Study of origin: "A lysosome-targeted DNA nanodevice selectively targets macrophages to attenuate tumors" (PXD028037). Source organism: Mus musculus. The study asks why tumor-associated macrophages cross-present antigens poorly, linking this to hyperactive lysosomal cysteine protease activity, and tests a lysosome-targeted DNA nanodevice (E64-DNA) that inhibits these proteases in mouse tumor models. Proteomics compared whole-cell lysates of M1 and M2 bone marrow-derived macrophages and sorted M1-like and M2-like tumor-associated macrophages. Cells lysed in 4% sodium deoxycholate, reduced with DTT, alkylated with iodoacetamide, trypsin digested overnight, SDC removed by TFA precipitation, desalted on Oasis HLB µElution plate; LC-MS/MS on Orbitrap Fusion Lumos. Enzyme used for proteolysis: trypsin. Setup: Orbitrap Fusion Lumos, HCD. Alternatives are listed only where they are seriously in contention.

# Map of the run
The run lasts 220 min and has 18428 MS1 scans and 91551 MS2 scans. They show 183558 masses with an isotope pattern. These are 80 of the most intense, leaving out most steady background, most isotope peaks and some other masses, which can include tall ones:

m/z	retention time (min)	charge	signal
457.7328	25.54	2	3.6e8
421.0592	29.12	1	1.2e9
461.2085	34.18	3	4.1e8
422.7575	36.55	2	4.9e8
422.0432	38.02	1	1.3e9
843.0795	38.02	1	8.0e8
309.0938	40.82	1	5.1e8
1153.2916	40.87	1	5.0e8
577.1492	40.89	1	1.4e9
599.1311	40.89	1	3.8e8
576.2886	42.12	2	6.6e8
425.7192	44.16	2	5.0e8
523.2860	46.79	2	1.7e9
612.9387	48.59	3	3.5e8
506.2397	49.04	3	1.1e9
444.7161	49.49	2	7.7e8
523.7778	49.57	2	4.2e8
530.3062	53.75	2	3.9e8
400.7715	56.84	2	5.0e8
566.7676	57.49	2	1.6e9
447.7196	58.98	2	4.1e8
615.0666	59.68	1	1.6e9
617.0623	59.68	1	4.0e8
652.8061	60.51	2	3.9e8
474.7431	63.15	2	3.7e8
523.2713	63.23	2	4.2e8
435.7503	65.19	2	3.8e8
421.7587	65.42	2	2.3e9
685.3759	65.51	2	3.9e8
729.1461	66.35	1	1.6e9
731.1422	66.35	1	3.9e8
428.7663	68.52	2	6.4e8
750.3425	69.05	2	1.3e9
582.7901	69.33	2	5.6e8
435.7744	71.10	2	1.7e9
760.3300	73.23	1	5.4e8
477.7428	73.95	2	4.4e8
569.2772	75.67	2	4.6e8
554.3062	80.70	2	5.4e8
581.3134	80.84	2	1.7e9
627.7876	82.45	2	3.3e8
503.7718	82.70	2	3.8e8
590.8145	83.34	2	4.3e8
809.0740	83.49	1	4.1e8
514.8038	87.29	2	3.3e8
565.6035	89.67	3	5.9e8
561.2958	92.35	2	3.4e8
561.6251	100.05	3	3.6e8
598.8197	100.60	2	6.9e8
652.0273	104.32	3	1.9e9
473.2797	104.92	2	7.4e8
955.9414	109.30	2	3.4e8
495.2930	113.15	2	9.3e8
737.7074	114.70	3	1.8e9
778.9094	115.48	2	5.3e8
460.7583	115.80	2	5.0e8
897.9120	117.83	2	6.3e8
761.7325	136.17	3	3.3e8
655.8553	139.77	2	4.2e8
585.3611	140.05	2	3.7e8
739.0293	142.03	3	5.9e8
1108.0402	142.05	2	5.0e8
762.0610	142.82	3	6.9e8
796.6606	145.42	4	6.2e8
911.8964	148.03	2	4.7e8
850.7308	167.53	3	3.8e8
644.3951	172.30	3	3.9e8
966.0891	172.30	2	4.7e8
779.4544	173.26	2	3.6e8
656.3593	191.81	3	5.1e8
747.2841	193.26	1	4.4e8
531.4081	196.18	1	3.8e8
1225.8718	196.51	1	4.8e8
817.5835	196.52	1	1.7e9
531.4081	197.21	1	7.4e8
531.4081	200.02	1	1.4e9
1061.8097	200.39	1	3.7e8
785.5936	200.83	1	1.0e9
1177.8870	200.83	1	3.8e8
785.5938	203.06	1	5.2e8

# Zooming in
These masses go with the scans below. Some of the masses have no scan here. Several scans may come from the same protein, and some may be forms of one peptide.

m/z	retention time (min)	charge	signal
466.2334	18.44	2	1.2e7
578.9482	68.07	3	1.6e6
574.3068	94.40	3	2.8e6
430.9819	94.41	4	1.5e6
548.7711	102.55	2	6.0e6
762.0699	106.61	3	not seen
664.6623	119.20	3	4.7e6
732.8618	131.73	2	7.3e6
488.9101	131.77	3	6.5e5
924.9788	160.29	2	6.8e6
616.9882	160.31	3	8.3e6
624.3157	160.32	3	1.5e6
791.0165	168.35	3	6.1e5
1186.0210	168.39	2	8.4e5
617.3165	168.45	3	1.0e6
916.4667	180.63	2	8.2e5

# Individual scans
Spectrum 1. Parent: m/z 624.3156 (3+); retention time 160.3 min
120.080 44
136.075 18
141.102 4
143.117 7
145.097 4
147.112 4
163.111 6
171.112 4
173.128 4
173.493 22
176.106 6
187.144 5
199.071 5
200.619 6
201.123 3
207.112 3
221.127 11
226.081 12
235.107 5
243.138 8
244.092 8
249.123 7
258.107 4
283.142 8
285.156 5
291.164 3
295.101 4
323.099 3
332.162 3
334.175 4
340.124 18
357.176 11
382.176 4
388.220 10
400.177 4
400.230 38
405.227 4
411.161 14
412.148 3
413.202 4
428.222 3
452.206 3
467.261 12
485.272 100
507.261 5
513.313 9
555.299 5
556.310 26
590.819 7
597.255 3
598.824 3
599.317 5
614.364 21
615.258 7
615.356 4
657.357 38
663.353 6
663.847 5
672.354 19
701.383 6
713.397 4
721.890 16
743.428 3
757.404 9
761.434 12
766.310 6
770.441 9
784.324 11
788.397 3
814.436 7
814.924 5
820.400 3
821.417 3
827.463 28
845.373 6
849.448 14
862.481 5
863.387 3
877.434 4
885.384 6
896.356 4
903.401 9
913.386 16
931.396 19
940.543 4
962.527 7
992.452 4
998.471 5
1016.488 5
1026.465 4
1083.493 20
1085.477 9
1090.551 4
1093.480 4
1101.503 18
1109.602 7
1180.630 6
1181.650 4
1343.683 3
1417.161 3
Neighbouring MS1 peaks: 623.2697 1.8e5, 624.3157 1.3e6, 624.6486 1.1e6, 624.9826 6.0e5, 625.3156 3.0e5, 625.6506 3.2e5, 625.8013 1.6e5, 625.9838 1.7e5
Peak labels: -
Peptide candidates: not identified

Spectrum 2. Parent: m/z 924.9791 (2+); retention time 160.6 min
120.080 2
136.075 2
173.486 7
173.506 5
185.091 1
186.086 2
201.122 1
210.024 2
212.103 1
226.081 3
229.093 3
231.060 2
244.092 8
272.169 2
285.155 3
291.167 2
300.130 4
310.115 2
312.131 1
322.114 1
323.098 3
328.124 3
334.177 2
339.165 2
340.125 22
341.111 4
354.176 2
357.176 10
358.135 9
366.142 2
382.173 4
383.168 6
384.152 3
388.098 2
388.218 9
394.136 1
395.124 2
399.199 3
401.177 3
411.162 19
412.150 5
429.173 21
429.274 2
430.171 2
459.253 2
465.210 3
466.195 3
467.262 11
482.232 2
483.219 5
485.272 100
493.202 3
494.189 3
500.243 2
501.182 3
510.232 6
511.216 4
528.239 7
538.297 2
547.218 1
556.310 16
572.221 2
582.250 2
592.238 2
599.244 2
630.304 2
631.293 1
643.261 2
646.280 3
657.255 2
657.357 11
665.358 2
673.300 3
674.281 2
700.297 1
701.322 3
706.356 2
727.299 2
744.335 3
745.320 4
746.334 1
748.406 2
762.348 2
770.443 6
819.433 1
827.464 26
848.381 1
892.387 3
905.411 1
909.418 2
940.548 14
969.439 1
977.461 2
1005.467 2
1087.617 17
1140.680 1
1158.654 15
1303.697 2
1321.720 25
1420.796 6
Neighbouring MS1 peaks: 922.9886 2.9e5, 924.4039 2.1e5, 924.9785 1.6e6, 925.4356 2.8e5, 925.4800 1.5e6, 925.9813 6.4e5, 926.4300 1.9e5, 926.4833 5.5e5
Peak labels:
| m/z | ion |
|---|---|
| 291.167 | y3 |
| 388.218 | y4 |
| 485.272 | y5 |
| 556.310 | y6 |
| 657.357 | y7 |
| 770.443 | y8 |
| 827.464 | y9 |
| 940.548 | y10 |
| 1087.617 | y11 |
| 1158.654 | y12 |
| 1321.720 | y13 |
| 1420.796 | y14 |
| 244.092 | b2 |
| 358.135 | b3 |
| 429.173 | b4 |
| 528.239 | b5 |
| 762.348 | b7 |
| 909.418 | b8 |
| 467.262 | y5-H2O |
| 538.297 | y6-H2O |
| 1303.697 | y13-H2O |
| 226.081 | b2-H2O |
| 340.125 | b3-H2O |
| 341.111 | b3-NH3 |
| 411.162 | b4-H2O |
| 412.150 | b4-NH3 |
| 510.232 | b5-H2O |
| 511.216 | b5-NH3 |
| 673.300 | b6-H2O |
| 674.281 | b6-NH3 |
| 744.335 | b7-H2O |
| 745.320 | b7-NH3 |
| 892.387 | b8-NH3 |
| 1005.467 | b9-NH3 |
| 401.177 | a4 |
| 186.086 | internal NA |
| 229.093 | internal NN |
| 285.155 | internal NAV |
| 300.130 | internal NNA |
| 334.177 | internal AVY |
| 339.165 | internal PPGS |
| 399.199 | internal NNAV |
| 120.080 | imm. F |
| 136.075 | imm. Y |
Peptide candidates:
* ENNAVYAFLGLTAPPGSK	almost certain
Source protein: Adapter Sh3bgrl (Sh3bgrl, Q9JJU8)

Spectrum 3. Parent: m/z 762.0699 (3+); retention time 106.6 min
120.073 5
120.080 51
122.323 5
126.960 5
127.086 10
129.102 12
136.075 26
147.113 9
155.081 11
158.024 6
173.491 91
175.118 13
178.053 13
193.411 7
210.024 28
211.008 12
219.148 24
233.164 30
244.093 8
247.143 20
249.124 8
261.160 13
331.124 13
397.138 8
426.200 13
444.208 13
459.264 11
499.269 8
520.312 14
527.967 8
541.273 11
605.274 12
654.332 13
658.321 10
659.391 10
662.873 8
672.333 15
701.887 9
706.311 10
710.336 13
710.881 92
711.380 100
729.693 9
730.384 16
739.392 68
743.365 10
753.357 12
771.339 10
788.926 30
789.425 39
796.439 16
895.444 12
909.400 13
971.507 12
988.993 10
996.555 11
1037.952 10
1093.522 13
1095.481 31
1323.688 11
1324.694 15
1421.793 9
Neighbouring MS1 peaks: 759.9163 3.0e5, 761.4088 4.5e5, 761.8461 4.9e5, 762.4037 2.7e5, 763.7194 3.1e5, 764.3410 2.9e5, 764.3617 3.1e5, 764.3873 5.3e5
Peak labels:
| m/z | ion |
|---|---|
| 175.118 | y1 |
| 459.264 | y4 |
| 659.391 | y6 |
| 796.439 | y7 |
| 996.555 | y9 |
| 1323.688 | y12 |
| 710.881 | y13²⁺ |
| 739.392 | y14²⁺ |
| 788.926 | y15²⁺ |
| 247.143 | b2 |
| 701.887 | y13-H2O²⁺ |
| 730.384 | y14-H2O²⁺ |
| 789.425 | b8-H2O |
| 219.148 | a2 |
| 120.080 | imm. F |
| 711.380 | y13²⁺ 13C |
| 1324.694 | y12 13C |
Peptide candidates:
* VFTSSSVVGPPETSLHTVVQGR	highly likely
Source protein: F-box only protein 42 (Fbxo42, Q6PDJ6)

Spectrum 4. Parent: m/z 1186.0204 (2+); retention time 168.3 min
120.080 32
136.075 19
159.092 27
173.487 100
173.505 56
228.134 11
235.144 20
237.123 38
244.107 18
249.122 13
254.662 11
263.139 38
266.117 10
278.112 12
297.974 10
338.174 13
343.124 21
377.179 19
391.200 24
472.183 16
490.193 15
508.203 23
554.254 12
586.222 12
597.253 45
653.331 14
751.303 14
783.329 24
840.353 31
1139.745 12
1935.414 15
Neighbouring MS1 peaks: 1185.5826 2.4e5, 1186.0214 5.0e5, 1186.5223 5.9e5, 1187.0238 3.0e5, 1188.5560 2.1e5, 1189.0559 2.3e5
Peak labels:
| m/z | ion |
|---|---|
| 237.123 | y2 |
| 338.174 | y3 |
| 597.253 | y6 |
| 783.329 | y7 |
| 840.353 | y8 |
| 263.139 | b2 |
| 653.331 | b5 |
| 235.144 | a2 |
| 228.134 | internal IN |
| 244.107 | internal GW |
| 249.122 | internal TF |
| 278.112 | internal NY |
| 391.200 | internal YIN |
| 120.080 | imm. F |
| 136.075 | imm. Y |
| 159.092 | imm. W |
Peptide candidates:
* VYINYYDMNAANVGWN(deam)GSTFA	highly likely
Source protein: Macrophage migration inhibitory factor (Mif, P34884)

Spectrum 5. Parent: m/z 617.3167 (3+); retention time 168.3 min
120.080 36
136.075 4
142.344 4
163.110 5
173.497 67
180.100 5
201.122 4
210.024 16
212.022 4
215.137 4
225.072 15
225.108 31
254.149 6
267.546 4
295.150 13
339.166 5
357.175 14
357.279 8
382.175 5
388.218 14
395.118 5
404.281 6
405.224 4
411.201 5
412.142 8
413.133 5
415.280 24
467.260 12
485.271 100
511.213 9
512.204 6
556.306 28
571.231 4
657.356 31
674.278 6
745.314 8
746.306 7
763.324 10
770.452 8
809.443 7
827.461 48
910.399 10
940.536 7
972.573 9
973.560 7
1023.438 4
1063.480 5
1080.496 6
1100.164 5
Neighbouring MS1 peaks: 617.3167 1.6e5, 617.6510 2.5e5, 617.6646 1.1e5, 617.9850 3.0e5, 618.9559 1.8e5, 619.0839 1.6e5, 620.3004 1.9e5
Against scan 2, the neutral mass is about 0.98 Da heavier. Recurring here: that scan's y4, y5, y6, y7, y9 and y10. Moved by the same mass: scan 2's b7 to 763.324, b8 to 910.399.
Peak labels:
| m/z | ion |
|---|---|
| 388.218 | y4 |
| 485.271 | y5 |
| 556.306 | y6 |
| 657.356 | y7 |
| 827.461 | y9 |
| 940.536 | y10 |
| 763.324 | b7 |
| 910.399 | b8 |
| 1080.496 | b10 |
| 467.260 | y5-H2O |
| 809.443 | y9-H2O |
| 405.224 | y9-H2O²⁺ |
| 412.142 | b4-H2O |
| 413.133 | b4-NH3 |
| 511.213 | b5-H2O |
| 674.278 | b6-H2O |
| 745.314 | b7-H2O |
| 1063.480 | b10-NH3 |
| 215.137 | internal LT |
| 339.166 | internal PPGS |
| 382.175 | internal YAF |
| 120.080 | imm. F |
| 136.075 | imm. Y |
Peptide candidates:
* EN(deam)NAVYAFLGLTAPPGSK	about even
* ENN(deam)AVYAFLGLTAPPGSK	less likely
Source protein: Adapter Sh3bgrl (Sh3bgrl, Q9JJU8)

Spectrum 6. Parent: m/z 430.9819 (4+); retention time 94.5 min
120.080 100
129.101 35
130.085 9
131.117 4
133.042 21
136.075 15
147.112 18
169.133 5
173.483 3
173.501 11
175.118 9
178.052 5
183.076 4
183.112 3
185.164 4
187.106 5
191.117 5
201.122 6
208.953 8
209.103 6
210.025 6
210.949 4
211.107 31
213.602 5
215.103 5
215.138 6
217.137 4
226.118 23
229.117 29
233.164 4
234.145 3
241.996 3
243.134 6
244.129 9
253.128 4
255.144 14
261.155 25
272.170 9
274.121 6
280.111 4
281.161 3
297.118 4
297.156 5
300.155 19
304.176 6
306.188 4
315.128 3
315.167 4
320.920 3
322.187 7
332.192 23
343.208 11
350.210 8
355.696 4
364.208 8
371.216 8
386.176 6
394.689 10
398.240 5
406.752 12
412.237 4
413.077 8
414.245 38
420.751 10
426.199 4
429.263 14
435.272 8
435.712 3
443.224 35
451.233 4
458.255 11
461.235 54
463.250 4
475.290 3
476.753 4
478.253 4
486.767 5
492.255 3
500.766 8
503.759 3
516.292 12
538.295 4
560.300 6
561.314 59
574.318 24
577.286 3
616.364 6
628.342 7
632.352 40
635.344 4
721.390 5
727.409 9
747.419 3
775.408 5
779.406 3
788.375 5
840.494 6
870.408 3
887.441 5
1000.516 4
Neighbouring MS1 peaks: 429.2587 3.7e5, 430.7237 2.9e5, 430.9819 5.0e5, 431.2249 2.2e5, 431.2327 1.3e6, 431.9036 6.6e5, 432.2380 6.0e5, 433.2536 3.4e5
Peak labels:
| m/z | ion |
|---|---|
| 147.112 | y1 |
| 261.155 | y2 |
| 332.192 | y3 |
| 461.235 | y4 |
| 574.318 | y5 |
| 721.390 | y6 |
| 129.101 | b2²⁺ |
| 628.342 | b5 |
| 727.409 | b6 |
| 364.208 | b6²⁺ |
| 840.494 | b7 |
| 420.751 | b7²⁺ |
| 1000.516 | b8 |
| 500.766 | b8²⁺ |
| 130.085 | y1-NH3 |
| 244.129 | y2-NH3 |
| 315.167 | y3-NH3 |
| 443.224 | y4-H2O |
| 355.696 | b6-NH3²⁺ |
| 412.237 | b7-NH3²⁺ |
| 492.255 | b8-NH3²⁺ |
| 297.118 | internal EAN-H2O |
| 315.128 | internal EAN |
| 120.080 | imm. F |
| 133.042 | imm. C(cam) |
Peptide candidates:
* KKQQDVLC(cam)FLEANK	almost certain
Source protein: Adapter Sh3bgrl (Sh3bgrl, Q9JJU8)

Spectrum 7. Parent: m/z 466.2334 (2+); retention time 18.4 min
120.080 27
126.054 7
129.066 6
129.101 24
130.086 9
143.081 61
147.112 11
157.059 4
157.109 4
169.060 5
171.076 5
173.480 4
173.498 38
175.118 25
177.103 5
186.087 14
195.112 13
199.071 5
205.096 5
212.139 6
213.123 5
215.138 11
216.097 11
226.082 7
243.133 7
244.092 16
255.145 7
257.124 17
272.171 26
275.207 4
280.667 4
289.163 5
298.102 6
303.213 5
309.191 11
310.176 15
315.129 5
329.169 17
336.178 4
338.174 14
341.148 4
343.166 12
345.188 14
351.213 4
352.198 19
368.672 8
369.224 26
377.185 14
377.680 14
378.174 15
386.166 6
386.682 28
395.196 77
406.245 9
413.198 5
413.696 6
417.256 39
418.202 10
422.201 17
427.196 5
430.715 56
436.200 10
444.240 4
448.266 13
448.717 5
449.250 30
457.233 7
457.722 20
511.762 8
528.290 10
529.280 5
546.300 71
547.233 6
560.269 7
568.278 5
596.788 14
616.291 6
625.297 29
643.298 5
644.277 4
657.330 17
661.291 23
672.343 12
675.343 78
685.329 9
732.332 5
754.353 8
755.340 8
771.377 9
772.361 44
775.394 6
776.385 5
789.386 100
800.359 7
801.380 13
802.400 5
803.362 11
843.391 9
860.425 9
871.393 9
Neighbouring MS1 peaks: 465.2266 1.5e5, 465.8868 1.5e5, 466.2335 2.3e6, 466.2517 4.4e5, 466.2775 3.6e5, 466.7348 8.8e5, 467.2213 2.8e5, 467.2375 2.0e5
Peak labels:
| m/z | ion |
|---|---|
| 147.112 | y1 |
| 303.213 | y2 |
| 417.256 | y3 |
| 546.300 | y4 |
| 675.343 | y5 |
| 338.174 | y5²⁺ |
| 789.386 | y6 |
| 395.196 | y6²⁺ |
| 860.425 | y7 |
| 430.715 | y7²⁺ |
| 143.081 | b2 |
| 257.124 | b3 |
| 386.166 | b4 |
| 129.101 | y1-H2O |
| 130.086 | y1-NH3 |
| 528.290 | y4-H2O |
| 657.330 | y5-H2O |
| 329.169 | y5-H2O²⁺ |
| 771.377 | y6-H2O |
| 772.361 | y6-NH3 |
| 386.682 | y6-NH3²⁺ |
| 843.391 | y7-NH3 |
| 422.201 | y7-NH3²⁺ |
| 457.233 | parent-H2O²⁺ |
| 457.722 | parent-NH3²⁺ |
| 186.087 | internal AN |
| 216.097 | internal NE-CO |
| 226.082 | internal NE-H2O |
| 244.092 | internal NE |
| 315.129 | internal ANE |
Peptide candidates:
* AANEENRK	almost certain
Source protein: Adapter Sh3bgrl (Sh3bgrl, Q9JJU8)

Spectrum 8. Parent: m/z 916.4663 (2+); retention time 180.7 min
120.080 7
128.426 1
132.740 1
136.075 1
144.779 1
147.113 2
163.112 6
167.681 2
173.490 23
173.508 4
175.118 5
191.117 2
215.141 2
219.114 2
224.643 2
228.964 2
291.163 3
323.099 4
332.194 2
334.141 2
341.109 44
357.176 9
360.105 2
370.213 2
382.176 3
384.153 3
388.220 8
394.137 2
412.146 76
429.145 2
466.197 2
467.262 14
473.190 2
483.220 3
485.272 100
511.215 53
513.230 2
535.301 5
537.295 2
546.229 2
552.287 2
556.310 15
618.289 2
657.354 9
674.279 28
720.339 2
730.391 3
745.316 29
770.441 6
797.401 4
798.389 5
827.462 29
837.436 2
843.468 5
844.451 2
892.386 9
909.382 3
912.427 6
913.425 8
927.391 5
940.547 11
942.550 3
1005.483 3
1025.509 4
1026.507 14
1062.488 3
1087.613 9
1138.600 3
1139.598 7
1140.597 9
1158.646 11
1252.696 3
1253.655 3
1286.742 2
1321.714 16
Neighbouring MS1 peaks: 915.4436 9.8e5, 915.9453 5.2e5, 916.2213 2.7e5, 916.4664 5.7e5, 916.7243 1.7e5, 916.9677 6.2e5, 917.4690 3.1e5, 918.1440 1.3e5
Peak labels:
| m/z | ion |
|---|---|
| 147.113 | y1 |
| 291.163 | y3 |
| 388.220 | y4 |
| 485.272 | y5 |
| 556.310 | y6 |
| 657.354 | y7 |
| 770.441 | y8 |
| 827.462 | y9 |
| 940.547 | y10 |
| 1087.613 | y11 |
| 1158.646 | y12 |
| 1321.714 | y13 |
| 341.109 | b3 |
| 412.146 | b4 |
| 511.215 | b5 |
| 674.279 | b6 |
| 745.316 | b7 |
| 892.386 | b8 |
| 1062.488 | b10 |
| 467.262 | y5-H2O |
| 535.301 | y11-H2O²⁺ |
| 323.099 | b3-H2O |
| 394.137 | b4-H2O |
| 384.153 | a4 |
| 483.220 | a5 |
| 191.117 | internal AF-CO |
| 215.141 | internal LT |
| 219.114 | internal AF |
| 332.194 | internal AFL |
| 382.176 | internal YAF |
| 120.080 | imm. F |
| 136.075 | imm. Y |
Peptide candidates:
* EN(-nh3)NAVYAFLGLTAPPGSK	less likely
* ENN(-nh3)AVYAFLGLTAPPGSK	less likely
Source protein: Adapter Sh3bgrl (Sh3bgrl, Q9JJU8), if the peptide is right

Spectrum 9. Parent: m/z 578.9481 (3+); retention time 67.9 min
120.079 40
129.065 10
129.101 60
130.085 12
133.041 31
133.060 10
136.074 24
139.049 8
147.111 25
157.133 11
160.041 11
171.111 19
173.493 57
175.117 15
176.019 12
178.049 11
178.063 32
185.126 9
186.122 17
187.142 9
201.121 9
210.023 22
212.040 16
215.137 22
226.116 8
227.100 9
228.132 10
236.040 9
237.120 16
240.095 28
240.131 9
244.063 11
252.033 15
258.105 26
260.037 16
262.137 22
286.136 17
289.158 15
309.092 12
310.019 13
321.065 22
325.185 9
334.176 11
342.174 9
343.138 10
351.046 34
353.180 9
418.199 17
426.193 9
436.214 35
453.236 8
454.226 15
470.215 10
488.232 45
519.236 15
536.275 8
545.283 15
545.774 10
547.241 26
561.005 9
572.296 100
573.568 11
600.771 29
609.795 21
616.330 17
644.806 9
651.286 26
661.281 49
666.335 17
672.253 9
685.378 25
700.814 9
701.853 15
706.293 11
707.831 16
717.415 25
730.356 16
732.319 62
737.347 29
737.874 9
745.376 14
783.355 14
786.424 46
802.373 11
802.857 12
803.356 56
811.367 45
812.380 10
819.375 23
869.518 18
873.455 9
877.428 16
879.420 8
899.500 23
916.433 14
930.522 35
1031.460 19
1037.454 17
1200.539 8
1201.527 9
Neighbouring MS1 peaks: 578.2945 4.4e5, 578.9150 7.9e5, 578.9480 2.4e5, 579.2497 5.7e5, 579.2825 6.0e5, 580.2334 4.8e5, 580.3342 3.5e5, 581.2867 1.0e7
Peak labels:
| m/z | ion |
|---|---|
| 175.117 | y1 |
| 289.158 | y2 |
| 418.199 | y3 |
| 547.241 | y4 |
| 661.281 | y5 |
| 732.319 | y6 |
| 803.356 | y7 |
| 916.433 | y8 |
| 1031.460 | y9 |
| 644.806 | y11²⁺ |
| 811.367 | y14²⁺ |
| 171.111 | b2 |
| 819.375 | b7 |
| 700.814 | y12-NH3²⁺ |
| 802.857 | y14-NH3²⁺ |
| 120.079 | imm. F |
Peptide candidates:
* IGFEEKDIAANEENR	almost certain
Source protein: Adapter Sh3bgrl (Sh3bgrl, Q9JJU8)

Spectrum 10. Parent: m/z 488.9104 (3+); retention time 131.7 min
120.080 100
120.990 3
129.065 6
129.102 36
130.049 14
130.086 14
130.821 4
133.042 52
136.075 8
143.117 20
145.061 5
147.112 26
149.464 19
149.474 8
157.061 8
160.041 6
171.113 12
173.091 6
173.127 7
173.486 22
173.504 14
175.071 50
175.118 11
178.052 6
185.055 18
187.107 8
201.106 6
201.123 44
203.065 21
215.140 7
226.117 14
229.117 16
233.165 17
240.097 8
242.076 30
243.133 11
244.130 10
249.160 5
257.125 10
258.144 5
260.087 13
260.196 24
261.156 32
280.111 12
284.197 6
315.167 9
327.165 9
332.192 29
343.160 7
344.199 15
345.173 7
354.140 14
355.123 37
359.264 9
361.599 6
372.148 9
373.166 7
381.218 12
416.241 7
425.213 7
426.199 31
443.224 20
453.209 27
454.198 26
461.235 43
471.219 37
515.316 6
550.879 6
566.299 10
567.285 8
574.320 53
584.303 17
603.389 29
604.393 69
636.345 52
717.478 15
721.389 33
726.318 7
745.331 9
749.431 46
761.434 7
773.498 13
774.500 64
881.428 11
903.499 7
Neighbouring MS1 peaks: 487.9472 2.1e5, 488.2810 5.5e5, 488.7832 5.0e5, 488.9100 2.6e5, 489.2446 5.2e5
Relative to scan 6, the neutral mass is about 256.19 Da lighter. Recurring here: scan 6's y1, y2, y3, y4, y5 and y6. Shifted by that mass: that scan's b5 to 372.148 (b3 here), b6 to 471.219 (b4 here), b7 to 584.303 (b5 here).
Peak labels:
| m/z | ion |
|---|---|
| 147.112 | y1 |
| 261.156 | y2 |
| 332.192 | y3 |
| 461.235 | y4 |
| 574.320 | y5 |
| 721.389 | y6 |
| 257.125 | b2 |
| 372.148 | b3 |
| 471.219 | b4 |
| 584.303 | b5 |
| 129.102 | y1-H2O |
| 130.086 | y1-NH3 |
| 244.130 | y2-NH3 |
| 315.167 | y3-NH3 |
| 443.224 | y4-H2O |
| 240.097 | b2-NH3 |
| 354.140 | b3-H2O |
| 355.123 | b3-NH3 |
| 453.209 | b4-H2O |
| 454.198 | b4-NH3 |
| 726.318 | b6-H2O |
| 343.160 | internal QDV |
| 120.080 | imm. F |
| 133.042 | imm. C(cam) |
Peptide candidates:
* QQDVLC(cam)FLEANK	almost certain
Source protein: Adapter Sh3bgrl (Sh3bgrl, Q9JJU8)
Another precursor seems to contribute: DSGILMVLK (2+), giving b2 203.065, b3 260.087, y2 260.196, y3 359.264, y5 603.389, y7 773.498

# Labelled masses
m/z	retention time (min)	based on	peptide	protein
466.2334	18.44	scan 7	AANEENRK	Sh3bgrl
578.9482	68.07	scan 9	IGFEEKDIAANEENR	Sh3bgrl
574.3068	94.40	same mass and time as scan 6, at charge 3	KKQQDVLC(cam)FLEANK	Sh3bgrl
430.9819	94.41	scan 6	KKQQDVLC(cam)FLEANK	Sh3bgrl
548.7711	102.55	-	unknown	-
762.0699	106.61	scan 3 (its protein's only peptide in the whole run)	VFTSSSVVGPPETSLHTVVQGR	Fbxo42 (rests on one peptide)
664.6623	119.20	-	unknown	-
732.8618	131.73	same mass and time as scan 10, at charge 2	QQDVLC(cam)FLEANK	Sh3bgrl
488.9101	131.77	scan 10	QQDVLC(cam)FLEANK	Sh3bgrl
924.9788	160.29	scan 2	ENNAVYAFLGLTAPPGSK	Sh3bgrl
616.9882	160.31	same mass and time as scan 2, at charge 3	ENNAVYAFLGLTAPPGSK	Sh3bgrl
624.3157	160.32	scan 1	unknown	-
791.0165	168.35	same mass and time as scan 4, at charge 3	VYINYYDMNAANVGWN(deam)GSTFA	Mif
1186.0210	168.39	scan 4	VYINYYDMNAANVGWN(deam)GSTFA	Mif
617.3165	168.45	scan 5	EN(deam)NAVYAFLGLTAPPGSK (site uncertain)	Sh3bgrl
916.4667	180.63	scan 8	EN(-nh3)NAVYAFLGLTAPPGSK (only a guess)	Sh3bgrl, if the peptide is right

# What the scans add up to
- Scans 2, 5, 6, 7, 9 and 10: 5 peptides of Adapter Sh3bgrl (Sh3bgrl, Q9JJU8). These scans cover residues 18-47 and 87-104 of its 114 residues. Scan 8 may belong here too.